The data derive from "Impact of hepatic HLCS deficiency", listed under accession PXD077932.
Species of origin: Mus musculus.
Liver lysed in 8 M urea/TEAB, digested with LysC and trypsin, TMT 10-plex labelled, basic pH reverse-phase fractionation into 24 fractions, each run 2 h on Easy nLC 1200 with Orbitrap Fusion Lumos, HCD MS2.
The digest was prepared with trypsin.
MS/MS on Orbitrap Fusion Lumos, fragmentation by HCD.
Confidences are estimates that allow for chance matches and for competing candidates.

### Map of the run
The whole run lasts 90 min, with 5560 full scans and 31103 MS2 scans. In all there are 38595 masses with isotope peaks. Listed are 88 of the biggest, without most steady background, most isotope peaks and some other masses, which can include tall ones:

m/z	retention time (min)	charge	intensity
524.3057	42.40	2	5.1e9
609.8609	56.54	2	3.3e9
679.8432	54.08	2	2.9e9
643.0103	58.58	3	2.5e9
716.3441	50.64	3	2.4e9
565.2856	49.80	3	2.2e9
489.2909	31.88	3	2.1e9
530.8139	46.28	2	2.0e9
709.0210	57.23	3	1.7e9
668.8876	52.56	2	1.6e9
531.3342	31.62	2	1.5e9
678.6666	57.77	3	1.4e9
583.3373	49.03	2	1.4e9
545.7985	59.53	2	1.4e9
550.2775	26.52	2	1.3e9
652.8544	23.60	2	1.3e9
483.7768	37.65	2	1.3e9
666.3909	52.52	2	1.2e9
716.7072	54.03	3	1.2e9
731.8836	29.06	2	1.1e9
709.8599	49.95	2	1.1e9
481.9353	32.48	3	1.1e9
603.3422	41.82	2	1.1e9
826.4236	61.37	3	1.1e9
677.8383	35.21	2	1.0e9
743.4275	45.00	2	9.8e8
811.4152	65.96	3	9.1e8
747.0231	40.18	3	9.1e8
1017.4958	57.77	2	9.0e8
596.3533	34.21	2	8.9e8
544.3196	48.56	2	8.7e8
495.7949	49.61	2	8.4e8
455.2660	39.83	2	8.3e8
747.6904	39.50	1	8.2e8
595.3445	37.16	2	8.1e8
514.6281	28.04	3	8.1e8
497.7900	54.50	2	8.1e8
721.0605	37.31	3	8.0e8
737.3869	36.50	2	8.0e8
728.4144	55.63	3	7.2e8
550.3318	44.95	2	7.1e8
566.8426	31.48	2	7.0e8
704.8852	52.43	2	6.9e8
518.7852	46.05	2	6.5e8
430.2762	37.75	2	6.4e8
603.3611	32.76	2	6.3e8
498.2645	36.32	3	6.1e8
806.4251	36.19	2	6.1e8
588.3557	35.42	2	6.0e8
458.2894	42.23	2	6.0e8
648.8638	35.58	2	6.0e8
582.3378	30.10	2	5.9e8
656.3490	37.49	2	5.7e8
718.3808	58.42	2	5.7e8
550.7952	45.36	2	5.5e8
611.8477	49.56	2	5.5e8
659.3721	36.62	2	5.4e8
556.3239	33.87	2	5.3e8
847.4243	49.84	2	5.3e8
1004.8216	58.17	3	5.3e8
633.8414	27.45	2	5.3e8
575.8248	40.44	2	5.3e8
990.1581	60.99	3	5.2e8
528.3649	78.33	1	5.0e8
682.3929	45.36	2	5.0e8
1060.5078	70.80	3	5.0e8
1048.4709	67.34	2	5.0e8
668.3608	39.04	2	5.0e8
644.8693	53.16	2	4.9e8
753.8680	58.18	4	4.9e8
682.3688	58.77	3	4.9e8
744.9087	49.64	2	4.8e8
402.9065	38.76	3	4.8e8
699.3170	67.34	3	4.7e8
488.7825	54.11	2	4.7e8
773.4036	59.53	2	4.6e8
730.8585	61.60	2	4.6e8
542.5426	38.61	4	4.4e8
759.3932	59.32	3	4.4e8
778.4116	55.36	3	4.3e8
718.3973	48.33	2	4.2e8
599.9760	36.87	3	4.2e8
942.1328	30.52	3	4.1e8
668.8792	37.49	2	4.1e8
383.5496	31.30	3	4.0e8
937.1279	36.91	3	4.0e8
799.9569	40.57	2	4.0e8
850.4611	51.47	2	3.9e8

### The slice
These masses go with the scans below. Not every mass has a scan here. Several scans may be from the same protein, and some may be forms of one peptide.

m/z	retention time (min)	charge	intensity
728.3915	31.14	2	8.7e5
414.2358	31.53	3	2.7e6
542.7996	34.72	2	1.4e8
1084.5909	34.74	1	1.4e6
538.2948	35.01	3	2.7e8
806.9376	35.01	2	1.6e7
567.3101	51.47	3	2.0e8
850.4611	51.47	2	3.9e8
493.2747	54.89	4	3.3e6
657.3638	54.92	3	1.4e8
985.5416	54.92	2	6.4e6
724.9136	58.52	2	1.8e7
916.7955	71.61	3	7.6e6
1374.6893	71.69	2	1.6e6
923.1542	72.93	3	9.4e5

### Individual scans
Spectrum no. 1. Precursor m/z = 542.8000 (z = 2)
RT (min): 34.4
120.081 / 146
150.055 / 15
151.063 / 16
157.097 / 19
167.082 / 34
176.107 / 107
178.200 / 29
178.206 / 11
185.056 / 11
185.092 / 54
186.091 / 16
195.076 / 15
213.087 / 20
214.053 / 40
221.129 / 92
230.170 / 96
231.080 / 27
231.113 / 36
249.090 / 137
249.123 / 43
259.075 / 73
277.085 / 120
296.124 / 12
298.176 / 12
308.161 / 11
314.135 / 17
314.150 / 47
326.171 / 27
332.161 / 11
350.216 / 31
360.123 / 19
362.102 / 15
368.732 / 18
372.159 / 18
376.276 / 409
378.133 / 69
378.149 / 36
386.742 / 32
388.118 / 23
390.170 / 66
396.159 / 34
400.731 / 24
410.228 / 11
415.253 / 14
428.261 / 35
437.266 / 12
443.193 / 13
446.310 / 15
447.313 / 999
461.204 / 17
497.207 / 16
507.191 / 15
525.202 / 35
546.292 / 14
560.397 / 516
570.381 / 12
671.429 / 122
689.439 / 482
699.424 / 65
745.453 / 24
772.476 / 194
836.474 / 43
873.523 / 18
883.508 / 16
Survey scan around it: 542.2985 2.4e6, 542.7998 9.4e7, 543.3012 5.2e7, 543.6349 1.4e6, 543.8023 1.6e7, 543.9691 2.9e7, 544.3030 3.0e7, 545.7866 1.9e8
Peptide call: FTM(+15.99)ELAK(+229.16) [0.98]
Identified fragments: 376.276 is y1 | 447.313 is y2 | 560.397 is y3 | 689.439 is y4 | 836.474 is y5 | 249.123 is b2 | 396.159 is b3 | 525.202 is b4 | 671.429 is y4-H2O | 772.476 is y5-CH4SO | 410.228 is y5-NH3++ | 873.523 is y6-CH4SO | 231.113 is b2-H2O | 332.161 is b3-CH4SO | 378.149 is b3-H2O | 461.204 is b4-CH4SO | 507.191 is b4-H2O | 221.129 is a2 | 497.207 is a4 | 231.080 is internal-TM(+15.99)-H2O | 249.090 is internal-TM(+15.99) | 259.075 is internal-M(+15.99)E-H2O | 277.085 is internal-M(+15.99)E | 360.123 is internal-TM(+15.99)E-H2O | 372.159 is internal-M(+15.99)EL-H2O | 378.133 is internal-TM(+15.99)E | 390.170 is internal-M(+15.99)EL | 120.081 is imm. F | 230.170 is cleaved tag

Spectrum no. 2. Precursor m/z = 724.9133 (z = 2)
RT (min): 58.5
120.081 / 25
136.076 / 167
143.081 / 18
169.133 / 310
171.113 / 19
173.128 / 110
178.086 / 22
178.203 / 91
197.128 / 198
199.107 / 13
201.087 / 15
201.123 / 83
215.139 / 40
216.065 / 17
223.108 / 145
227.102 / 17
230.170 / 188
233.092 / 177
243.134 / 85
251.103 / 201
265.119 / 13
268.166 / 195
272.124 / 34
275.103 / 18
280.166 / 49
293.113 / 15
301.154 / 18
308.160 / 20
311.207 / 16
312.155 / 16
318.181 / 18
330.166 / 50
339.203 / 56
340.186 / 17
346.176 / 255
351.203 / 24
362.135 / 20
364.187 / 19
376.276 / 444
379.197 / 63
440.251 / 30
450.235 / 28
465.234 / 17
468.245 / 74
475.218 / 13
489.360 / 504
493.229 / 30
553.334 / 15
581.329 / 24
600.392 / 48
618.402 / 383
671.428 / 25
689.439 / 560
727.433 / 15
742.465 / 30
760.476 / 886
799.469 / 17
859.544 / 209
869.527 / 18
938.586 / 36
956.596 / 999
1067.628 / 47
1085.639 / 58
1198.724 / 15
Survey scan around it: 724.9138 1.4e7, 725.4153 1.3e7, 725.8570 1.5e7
Peptide call: YSLEPVAAELK(+229.16) [0.99]
Identified fragments: 376.276 is y1 | 489.360 is y2 | 618.402 is y3 | 689.439 is y4 | 760.476 is y5 | 859.544 is y6 | 956.596 is y7 | 1085.639 is y8 | 1198.724 is y9 | 251.103 is b2 | 364.187 is b3 | 493.229 is b4 | 600.392 is y3-H2O | 671.428 is y4-H2O | 742.465 is y5-H2O | 938.586 is y7-H2O | 1067.628 is y8-H2O | 233.092 is b2-H2O | 346.176 is b3-H2O | 475.218 is b4-H2O | 223.108 is a2 | 465.234 is a4 | 143.081 is internal-AA | 169.133 is internal-PV-CO | 171.113 is internal-VA | 173.128 is internal-SL-CO | 197.128 is internal-PV | 199.107 is internal-EP-CO | 201.087 is internal-AE | 201.123 is internal-SL | 215.139 is internal-LE-CO | 227.102 is internal-EP | 243.134 is internal-LE | 268.166 is internal-PVA | 272.124 is internal-AAE | 312.155 is internal-SLE-H2O | 330.166 is internal-SLE | 339.203 is internal-PVAA | 340.186 is internal-LEP | 468.245 is internal-PVAAE | 581.329 is internal-PVAAEL | 136.076 is imm. Y | 230.170 is cleaved tag

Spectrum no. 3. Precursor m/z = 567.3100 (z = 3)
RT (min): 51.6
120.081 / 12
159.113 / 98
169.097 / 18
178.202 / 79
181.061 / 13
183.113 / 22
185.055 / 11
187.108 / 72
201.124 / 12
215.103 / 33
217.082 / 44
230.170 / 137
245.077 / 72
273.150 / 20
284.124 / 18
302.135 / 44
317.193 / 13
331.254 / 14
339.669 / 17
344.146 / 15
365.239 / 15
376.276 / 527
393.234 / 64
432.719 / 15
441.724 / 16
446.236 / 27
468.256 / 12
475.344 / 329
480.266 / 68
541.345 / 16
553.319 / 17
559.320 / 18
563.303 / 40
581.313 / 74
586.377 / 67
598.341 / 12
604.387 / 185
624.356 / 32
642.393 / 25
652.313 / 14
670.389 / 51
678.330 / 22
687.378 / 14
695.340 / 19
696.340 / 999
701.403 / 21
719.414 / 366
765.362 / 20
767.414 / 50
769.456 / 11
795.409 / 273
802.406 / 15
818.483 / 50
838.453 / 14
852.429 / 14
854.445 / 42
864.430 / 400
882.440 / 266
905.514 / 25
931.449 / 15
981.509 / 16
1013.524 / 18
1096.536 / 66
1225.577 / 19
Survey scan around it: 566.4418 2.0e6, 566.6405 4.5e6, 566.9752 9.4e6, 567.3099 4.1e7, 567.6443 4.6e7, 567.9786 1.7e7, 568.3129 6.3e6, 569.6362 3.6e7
Peptide call: (+229.16)-YSTDVSVDEVK(+229.16) [0.99]
Identified fragments: 376.276 is y1 | 475.344 is y2 | 604.387 is y3 | 719.414 is y4 | 818.483 is y5 | 905.514 is y6 | 393.234 is b1 | 480.266 is b2 | 581.313 is b3 | 696.340 is b4 | 795.409 is b5 | 882.440 is b6 | 981.509 is b7 | 1096.536 is b8 | 1225.577 is b9 | 586.377 is y3-H2O | 701.403 is y4-H2O | 563.303 is b3-H2O | 678.330 is b4-H2O | 864.430 is b6-H2O | 365.239 is a1 | 553.319 is a3 | 767.414 is a5 | 854.445 is a6 | 159.113 is internal-VS-CO | 169.097 is internal-VS-H2O | 187.108 is internal-VS | 215.103 is internal-DV | 217.082 is internal-TD | 245.077 is internal-DE | 284.124 is internal-DVS-H2O | 302.135 is internal-DVS | 344.146 is internal-VDE | 230.170 is cleaved tag

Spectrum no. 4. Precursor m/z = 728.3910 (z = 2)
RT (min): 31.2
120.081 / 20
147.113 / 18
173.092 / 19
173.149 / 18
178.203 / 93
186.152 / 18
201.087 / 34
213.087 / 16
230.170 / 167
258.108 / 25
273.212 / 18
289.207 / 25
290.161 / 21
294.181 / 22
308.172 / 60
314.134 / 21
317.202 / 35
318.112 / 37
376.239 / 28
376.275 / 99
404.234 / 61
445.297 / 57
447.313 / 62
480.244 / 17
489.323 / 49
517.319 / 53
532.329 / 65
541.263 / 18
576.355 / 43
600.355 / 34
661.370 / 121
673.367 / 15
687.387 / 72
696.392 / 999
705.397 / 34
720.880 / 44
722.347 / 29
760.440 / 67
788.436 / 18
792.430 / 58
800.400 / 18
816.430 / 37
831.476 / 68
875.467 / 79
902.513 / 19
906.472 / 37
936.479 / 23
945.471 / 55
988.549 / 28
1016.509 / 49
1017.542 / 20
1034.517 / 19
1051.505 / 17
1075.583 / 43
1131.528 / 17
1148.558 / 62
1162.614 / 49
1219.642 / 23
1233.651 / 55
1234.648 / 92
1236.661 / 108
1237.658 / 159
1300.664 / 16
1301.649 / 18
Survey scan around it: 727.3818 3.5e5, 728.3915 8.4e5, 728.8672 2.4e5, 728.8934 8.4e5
Peptide call: (+229.16)-SSLM(+15.99)SEEAK(+229.16) [0.99]
Identified fragments: 376.275 is y1 | 447.313 is y2 | 576.355 is y3 | 705.397 is y4 | 792.430 is y5 | 317.202 is b1 | 404.234 is b2 | 517.319 is b3 | 687.387 is y4-H2O | 875.467 is y6-CH4SO | 988.549 is y7-CH4SO | 1075.583 is y8-CH4SO | 600.355 is b4-CH4SO | 816.430 is b6-CH4SO | 945.471 is b7-CH4SO | 1016.509 is b8-CH4SO | 289.207 is a1 | 376.239 is a2 | 489.323 is a3 | 696.392 is parent-CH4SO++ | 230.170 is cleaved tag

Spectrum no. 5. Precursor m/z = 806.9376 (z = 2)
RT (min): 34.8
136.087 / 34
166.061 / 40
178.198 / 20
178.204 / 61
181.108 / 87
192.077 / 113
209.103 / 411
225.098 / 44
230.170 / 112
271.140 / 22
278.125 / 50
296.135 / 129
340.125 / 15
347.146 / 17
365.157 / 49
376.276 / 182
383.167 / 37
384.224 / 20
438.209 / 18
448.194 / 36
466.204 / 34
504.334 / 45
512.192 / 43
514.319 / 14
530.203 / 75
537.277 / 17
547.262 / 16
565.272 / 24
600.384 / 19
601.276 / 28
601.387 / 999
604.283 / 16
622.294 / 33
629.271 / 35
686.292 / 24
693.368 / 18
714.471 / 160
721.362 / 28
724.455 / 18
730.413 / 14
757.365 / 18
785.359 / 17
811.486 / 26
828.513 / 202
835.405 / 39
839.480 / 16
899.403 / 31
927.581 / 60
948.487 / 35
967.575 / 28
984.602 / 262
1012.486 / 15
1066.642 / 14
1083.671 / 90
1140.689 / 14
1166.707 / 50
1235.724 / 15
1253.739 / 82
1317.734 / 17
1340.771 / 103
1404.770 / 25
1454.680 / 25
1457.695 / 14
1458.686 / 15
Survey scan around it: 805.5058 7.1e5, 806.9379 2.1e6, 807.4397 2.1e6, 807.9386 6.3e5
Peptide call: AHSSM(+15.99)VGVNLPQK(+229.16) [0.99]
Identified fragments: 376.276 is y1 | 504.334 is y2 | 601.387 is y3 | 714.471 is y4 | 828.513 is y5 | 927.581 is y6 | 984.602 is y7 | 1083.671 is y8 | 1317.734 is y10 | 1404.770 is y11 | 209.103 is b2 | 296.135 is b3 | 383.167 is b4 | 530.203 is b5 | 629.271 is b6 | 686.292 is b7 | 785.359 is b8 | 899.403 is b9 | 1012.486 is b10 | 811.486 is y5-NH3 | 967.575 is y7-NH3 | 1066.642 is y8-NH3 | 1166.707 is y9-CH4SO | 1253.739 is y10-CH4SO | 1340.771 is y11-CH4SO | 278.125 is b3-H2O | 365.157 is b4-H2O | 466.204 is b5-CH4SO | 512.192 is b5-H2O | 565.272 is b6-CH4SO | 622.294 is b7-CH4SO | 721.362 is b8-CH4SO | 835.405 is b9-CH4SO | 948.487 is b10-CH4SO | 181.108 is a2 | 601.276 is a6 | 757.365 is a8 | 225.098 is internal-HS | 271.140 is internal-GVN | 384.224 is internal-GVNL | 230.170 is cleaved tag

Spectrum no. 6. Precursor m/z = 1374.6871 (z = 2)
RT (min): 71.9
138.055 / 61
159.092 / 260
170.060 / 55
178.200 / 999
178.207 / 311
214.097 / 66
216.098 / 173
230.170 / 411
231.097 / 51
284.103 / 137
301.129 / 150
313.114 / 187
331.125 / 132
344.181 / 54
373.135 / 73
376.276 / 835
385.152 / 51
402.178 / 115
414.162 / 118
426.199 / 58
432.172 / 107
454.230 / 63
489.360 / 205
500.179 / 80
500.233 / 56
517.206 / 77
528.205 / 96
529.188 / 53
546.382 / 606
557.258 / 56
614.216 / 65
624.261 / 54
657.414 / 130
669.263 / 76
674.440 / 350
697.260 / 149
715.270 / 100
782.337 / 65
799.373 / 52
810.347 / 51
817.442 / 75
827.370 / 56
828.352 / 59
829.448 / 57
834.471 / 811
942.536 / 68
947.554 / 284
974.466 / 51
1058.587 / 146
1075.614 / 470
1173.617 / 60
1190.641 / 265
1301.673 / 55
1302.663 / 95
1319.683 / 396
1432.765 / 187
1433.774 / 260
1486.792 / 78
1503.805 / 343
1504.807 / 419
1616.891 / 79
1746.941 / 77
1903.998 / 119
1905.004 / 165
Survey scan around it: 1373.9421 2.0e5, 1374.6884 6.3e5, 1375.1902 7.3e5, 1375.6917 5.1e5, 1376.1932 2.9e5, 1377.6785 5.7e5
Peptide call: WNTDNTLGTEIAIEDQIC(+57.02)QGLK(+229.16) [0.99]
Identified fragments: 376.276 is y1 | 489.360 is y2 | 546.382 is y3 | 674.440 is y4 | 834.471 is y5 | 947.554 is y6 | 1075.614 is y7 | 1190.641 is y8 | 1319.683 is y9 | 1432.765 is y10 | 1503.805 is y11 | 1616.891 is y12 | 1903.998 is y15 | 301.129 is b2 | 402.178 is b3 | 517.206 is b4 | 657.414 is y4-NH3 | 817.442 is y5-NH3 | 1058.587 is y7-NH3 | 1173.617 is y8-NH3 | 1301.673 is y9-H2O | 1302.663 is y9-NH3 | 284.103 is b2-NH3 | 385.152 is b3-NH3 | 500.179 is b4-NH3 | 614.216 is b5-NH3 | 715.270 is b6-NH3 | 827.370 is b7-H2O | 828.352 is b7-NH3 | 216.098 is internal-NT | 231.097 is internal-TE | 313.114 is internal-NTD-H2O | 331.125 is internal-NTD | 344.181 is internal-TEI | 373.135 is internal-EDQ | 432.172 is internal-TDNT | 159.092 is imm. W | 230.170 is cleaved tag | 1433.774 is y10 isotope | 1504.807 is y11 isotope | 1905.004 is y15 isotope

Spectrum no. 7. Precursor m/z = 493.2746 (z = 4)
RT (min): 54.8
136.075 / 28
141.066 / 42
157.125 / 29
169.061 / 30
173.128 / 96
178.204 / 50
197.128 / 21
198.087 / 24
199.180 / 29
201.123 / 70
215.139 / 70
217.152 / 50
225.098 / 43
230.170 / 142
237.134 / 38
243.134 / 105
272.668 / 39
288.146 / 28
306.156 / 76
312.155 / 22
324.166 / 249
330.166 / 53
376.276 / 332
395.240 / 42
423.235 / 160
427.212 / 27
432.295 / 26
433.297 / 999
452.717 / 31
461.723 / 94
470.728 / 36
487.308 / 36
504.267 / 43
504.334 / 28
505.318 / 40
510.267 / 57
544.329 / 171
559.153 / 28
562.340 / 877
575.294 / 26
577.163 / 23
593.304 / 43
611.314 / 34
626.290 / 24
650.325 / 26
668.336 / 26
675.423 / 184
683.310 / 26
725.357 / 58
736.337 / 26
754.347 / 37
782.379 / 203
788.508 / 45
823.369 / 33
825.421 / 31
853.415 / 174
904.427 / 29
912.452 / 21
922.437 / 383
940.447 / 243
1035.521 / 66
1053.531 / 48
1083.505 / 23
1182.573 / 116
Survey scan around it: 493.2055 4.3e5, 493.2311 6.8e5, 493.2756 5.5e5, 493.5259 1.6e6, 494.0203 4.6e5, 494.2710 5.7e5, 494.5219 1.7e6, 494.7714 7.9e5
Peptide call: VSHVSTGGGASLELLEGK(+229.16) [0.99]
Identified fragments: 376.276 is y1 | 433.297 is y2 | 217.152 is y2++ | 562.340 is y3 | 675.423 is y4 | 788.508 is y5 | 324.166 is b3 | 423.235 is b4 | 510.267 is b5 | 611.314 is b6 | 668.336 is b7 | 725.357 is b8 | 782.379 is b9 | 853.415 is b10 | 427.212 is b10++ | 940.447 is b11 | 470.728 is b11++ | 1053.531 is b12 | 1182.573 is b13 | 544.329 is y3-H2O | 272.668 is y3-H2O++ | 593.304 is b6-H2O | 650.325 is b7-H2O | 922.437 is b11-H2O | 461.723 is b11-H2O++ | 1035.521 is b12-H2O | 395.240 is a4 | 825.421 is a10 | 912.452 is a11 | 173.128 is internal-SL-CO | 201.123 is internal-SL | 215.139 is internal-LE-CO | 225.098 is internal-SH | 237.134 is internal-HV | 243.134 is internal-LE | 312.155 is internal-SLE-H2O | 330.166 is internal-SLE | 230.170 is cleaved tag

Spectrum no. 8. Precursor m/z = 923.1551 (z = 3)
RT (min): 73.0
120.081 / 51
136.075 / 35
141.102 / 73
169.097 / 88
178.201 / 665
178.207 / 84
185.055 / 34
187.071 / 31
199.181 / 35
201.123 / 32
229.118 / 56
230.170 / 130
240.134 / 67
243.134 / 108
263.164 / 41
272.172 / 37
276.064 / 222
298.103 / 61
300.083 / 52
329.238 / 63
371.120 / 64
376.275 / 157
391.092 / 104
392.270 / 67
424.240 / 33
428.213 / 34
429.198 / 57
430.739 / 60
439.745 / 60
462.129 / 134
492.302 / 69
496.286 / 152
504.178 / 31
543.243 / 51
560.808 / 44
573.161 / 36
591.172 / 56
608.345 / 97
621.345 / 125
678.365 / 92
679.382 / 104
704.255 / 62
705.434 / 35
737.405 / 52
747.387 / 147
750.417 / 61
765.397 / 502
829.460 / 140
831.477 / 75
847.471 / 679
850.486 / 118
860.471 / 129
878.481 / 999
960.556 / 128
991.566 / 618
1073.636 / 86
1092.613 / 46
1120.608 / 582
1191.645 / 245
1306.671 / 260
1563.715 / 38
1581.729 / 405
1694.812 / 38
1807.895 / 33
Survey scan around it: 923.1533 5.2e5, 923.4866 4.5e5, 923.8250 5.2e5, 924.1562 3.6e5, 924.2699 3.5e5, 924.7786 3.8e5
Peptide call: none found

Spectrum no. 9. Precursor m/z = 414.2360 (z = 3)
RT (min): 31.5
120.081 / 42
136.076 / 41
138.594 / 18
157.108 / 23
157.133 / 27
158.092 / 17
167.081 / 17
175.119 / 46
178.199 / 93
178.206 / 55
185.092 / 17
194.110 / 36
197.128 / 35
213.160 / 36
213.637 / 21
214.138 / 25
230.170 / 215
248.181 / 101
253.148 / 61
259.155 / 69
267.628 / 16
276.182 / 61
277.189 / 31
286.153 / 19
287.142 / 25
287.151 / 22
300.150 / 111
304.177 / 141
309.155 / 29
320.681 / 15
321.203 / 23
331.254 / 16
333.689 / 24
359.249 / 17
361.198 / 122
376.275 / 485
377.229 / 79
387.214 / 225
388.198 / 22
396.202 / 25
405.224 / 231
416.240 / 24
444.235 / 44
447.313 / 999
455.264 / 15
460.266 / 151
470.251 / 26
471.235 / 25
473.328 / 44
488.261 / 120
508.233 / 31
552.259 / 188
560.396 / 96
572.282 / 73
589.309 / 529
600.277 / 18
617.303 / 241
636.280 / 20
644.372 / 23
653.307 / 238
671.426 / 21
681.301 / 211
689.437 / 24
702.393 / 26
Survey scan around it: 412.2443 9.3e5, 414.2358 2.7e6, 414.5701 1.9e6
Against scan 1, this peptide measures about 156.10 Da heavier. The peaks in common include scan 1's y1, y2, y3 and y4. Moved by the same mass: scan 1's b2 to 405.224 (b3 here), b3 to 552.259 (b4 here), b4 to 681.301 (b5 here).
Peptide call: RFTM(+15.99)ELAK(+229.16) [0.99]
Identified fragments: 376.275 is y1 | 447.313 is y2 | 560.396 is y3 | 689.437 is y4 | 304.177 is b2 | 405.224 is b3 | 552.259 is b4 | 681.301 is b5 | 359.249 is y1-NH3 | 671.426 is y4-H2O | 287.151 is b2-NH3 | 387.214 is b3-H2O | 388.198 is b3-NH3 | 194.110 is b3-H2O++ | 488.261 is b4-CH4SO | 267.628 is b4-H2O++ | 617.303 is b5-CH4SO | 276.182 is a2 | 377.229 is a3 | 653.307 is a5 | 120.081 is imm. F | 230.170 is cleaved tag

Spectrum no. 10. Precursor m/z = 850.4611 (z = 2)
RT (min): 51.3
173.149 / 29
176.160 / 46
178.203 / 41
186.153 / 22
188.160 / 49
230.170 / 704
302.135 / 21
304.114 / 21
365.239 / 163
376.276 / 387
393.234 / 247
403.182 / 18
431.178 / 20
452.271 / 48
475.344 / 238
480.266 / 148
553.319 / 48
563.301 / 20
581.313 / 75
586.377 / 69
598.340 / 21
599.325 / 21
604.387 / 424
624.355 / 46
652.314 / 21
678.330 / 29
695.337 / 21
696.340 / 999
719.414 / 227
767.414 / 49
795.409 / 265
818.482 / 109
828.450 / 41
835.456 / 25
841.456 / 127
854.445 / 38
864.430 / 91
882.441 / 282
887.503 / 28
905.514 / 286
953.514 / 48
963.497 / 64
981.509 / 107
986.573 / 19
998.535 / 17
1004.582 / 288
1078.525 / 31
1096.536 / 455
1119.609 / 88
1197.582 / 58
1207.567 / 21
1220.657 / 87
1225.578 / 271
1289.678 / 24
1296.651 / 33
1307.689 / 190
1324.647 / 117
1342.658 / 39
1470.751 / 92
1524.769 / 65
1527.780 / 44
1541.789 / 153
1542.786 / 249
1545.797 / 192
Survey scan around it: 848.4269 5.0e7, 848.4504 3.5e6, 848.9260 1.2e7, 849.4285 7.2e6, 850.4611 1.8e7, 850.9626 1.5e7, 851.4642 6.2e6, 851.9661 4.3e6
The same neutral mass as scan 3, at another charge and at about the same time. The peaks in common include scan 3's b8, b9, y1, y2, y3, y4, y5 and y6.
Peptide call: (+229.16)-YSTDVSVDEVK(+229.16) [0.99]
Identified fragments: 376.276 is y1 | 475.344 is y2 | 604.387 is y3 | 719.414 is y4 | 818.482 is y5 | 905.514 is y6 | 1004.582 is y7 | 1119.609 is y8 | 1220.657 is y9 | 1307.689 is y10 | 393.234 is b1 | 480.266 is b2 | 581.313 is b3 | 696.340 is b4 | 795.409 is b5 | 882.441 is b6 | 981.509 is b7 | 1096.536 is b8 | 1225.578 is b9 | 1324.647 is b10 | 586.377 is y3-H2O | 887.503 is y6-H2O | 986.573 is y7-H2O | 1289.678 is y10-H2O | 563.301 is b3-H2O | 678.330 is b4-H2O | 864.430 is b6-H2O | 963.497 is b7-H2O | 1078.525 is b8-H2O | 1207.567 is b9-H2O | 365.239 is a1 | 452.271 is a2 | 553.319 is a3 | 767.414 is a5 | 854.445 is a6 | 953.514 is a7 | 1197.582 is a9 | 1296.651 is a10 | 841.456 is parent-H2O++ | 302.135 is internal-DVS | 304.114 is internal-STD | 403.182 is internal-STDV | 431.178 is internal-SVDE | 230.170 is cleaved tag

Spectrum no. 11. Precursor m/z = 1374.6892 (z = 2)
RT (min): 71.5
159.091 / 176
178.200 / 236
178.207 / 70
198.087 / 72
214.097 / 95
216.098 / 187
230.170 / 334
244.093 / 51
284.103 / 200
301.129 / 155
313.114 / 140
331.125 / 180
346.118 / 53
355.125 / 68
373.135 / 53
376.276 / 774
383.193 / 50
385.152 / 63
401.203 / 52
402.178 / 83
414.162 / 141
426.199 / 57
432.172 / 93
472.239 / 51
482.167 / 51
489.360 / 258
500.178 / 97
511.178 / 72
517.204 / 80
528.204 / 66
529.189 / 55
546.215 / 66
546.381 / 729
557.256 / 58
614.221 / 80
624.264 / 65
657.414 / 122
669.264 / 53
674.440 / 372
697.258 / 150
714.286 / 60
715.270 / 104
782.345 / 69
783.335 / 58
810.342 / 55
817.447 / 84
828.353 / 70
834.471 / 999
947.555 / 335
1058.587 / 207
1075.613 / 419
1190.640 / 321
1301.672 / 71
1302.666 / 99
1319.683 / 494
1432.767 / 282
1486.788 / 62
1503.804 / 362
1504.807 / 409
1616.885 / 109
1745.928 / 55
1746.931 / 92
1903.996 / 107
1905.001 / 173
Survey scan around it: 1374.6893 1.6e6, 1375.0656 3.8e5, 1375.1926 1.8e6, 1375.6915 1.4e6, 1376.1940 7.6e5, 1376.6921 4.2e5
Same precursor as scan 6 and at about the same time. Recurring here: scan 6's y6, y7, y8, y9, y10, y11, y12 and y15.
Peptide call: WNTDNTLGTEIAIEDQIC(+57.02)QGLK(+229.16) [0.99]
Identified fragments: 376.276 is y1 | 489.360 is y2 | 546.381 is y3 | 674.440 is y4 | 834.471 is y5 | 947.555 is y6 | 1075.613 is y7 | 1190.640 is y8 | 1319.683 is y9 | 1432.767 is y10 | 1503.804 is y11 | 1616.885 is y12 | 1745.928 is y13 | 1903.996 is y15 | 301.129 is b2 | 402.178 is b3 | 517.204 is b4 | 657.414 is y4-NH3 | 817.447 is y5-NH3 | 1058.587 is y7-NH3 | 1301.672 is y9-H2O | 1302.666 is y9-NH3 | 1486.788 is y11-NH3 | 284.103 is b2-NH3 | 385.152 is b3-NH3 | 500.178 is b4-NH3 | 614.221 is b5-NH3 | 714.286 is b6-H2O | 715.270 is b6-NH3 | 828.353 is b7-NH3 | 198.087 is internal-NT-H2O | 216.098 is internal-NT | 244.093 is internal-DQ | 313.114 is internal-NTD-H2O | 331.125 is internal-NTD | 346.118 is internal-C(+57.02)QG | 355.125 is internal-EDQ-H2O | 373.135 is internal-EDQ | 401.203 is internal-LGTE | 432.172 is internal-TDNT | 159.091 is imm. W | 230.170 is cleaved tag | 1504.807 is y11 isotope | 1746.931 is y13 isotope | 1905.001 is y15 isotope

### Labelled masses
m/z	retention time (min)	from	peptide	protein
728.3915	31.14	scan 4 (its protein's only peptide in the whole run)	(+229.16)-SSLM(+15.99)SEEAK(+229.16)	Stx8 (rests on one peptide)
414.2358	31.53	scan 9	RFTM(+15.99)ELAK(+229.16)	Glud1
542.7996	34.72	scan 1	FTM(+15.99)ELAK(+229.16)	Glud1
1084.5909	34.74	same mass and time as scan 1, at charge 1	FTM(+15.99)ELAK(+229.16)	Glud1
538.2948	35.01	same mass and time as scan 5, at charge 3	AHSSM(+15.99)VGVNLPQK(+229.16)	Pgk1
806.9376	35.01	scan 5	AHSSM(+15.99)VGVNLPQK(+229.16)	Pgk1
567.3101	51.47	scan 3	(+229.16)-YSTDVSVDEVK(+229.16)	Glud1
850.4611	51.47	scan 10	(+229.16)-YSTDVSVDEVK(+229.16)	Glud1
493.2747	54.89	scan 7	VSHVSTGGGASLELLEGK(+229.16)	Pgk1 (or a close relative)
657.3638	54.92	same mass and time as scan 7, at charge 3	VSHVSTGGGASLELLEGK(+229.16)	Pgk1 (or a close relative)
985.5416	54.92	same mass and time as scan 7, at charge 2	VSHVSTGGGASLELLEGK(+229.16)	Pgk1 (or a close relative)
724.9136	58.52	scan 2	YSLEPVAAELK(+229.16)	Pgk1
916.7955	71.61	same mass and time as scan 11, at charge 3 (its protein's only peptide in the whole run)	WNTDNTLGTEIAIEDQIC(+57.02)QGLK(+229.16)	Vdac2 (rests on one peptide)
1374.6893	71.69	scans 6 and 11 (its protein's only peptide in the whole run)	WNTDNTLGTEIAIEDQIC(+57.02)QGLK(+229.16)	Vdac2 (rests on one peptide)
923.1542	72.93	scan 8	unassigned	-

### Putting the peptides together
- Scans 1, 3, 9 and 10: 3 peptides of Glutamate dehydrogenase 1, mitochondrial (Glud1, P26443). These scans cover residues 152-162 and 204-211 of its 558 residues.
- Scans 2, 5 and 7: 3 peptides of Phosphoglycerate kinase 1 (Pgk1, P09411). These scans cover residues 76-86, 172-184 and 389-406 of its 417 residues. 1 of the peptides could also come from a close relative.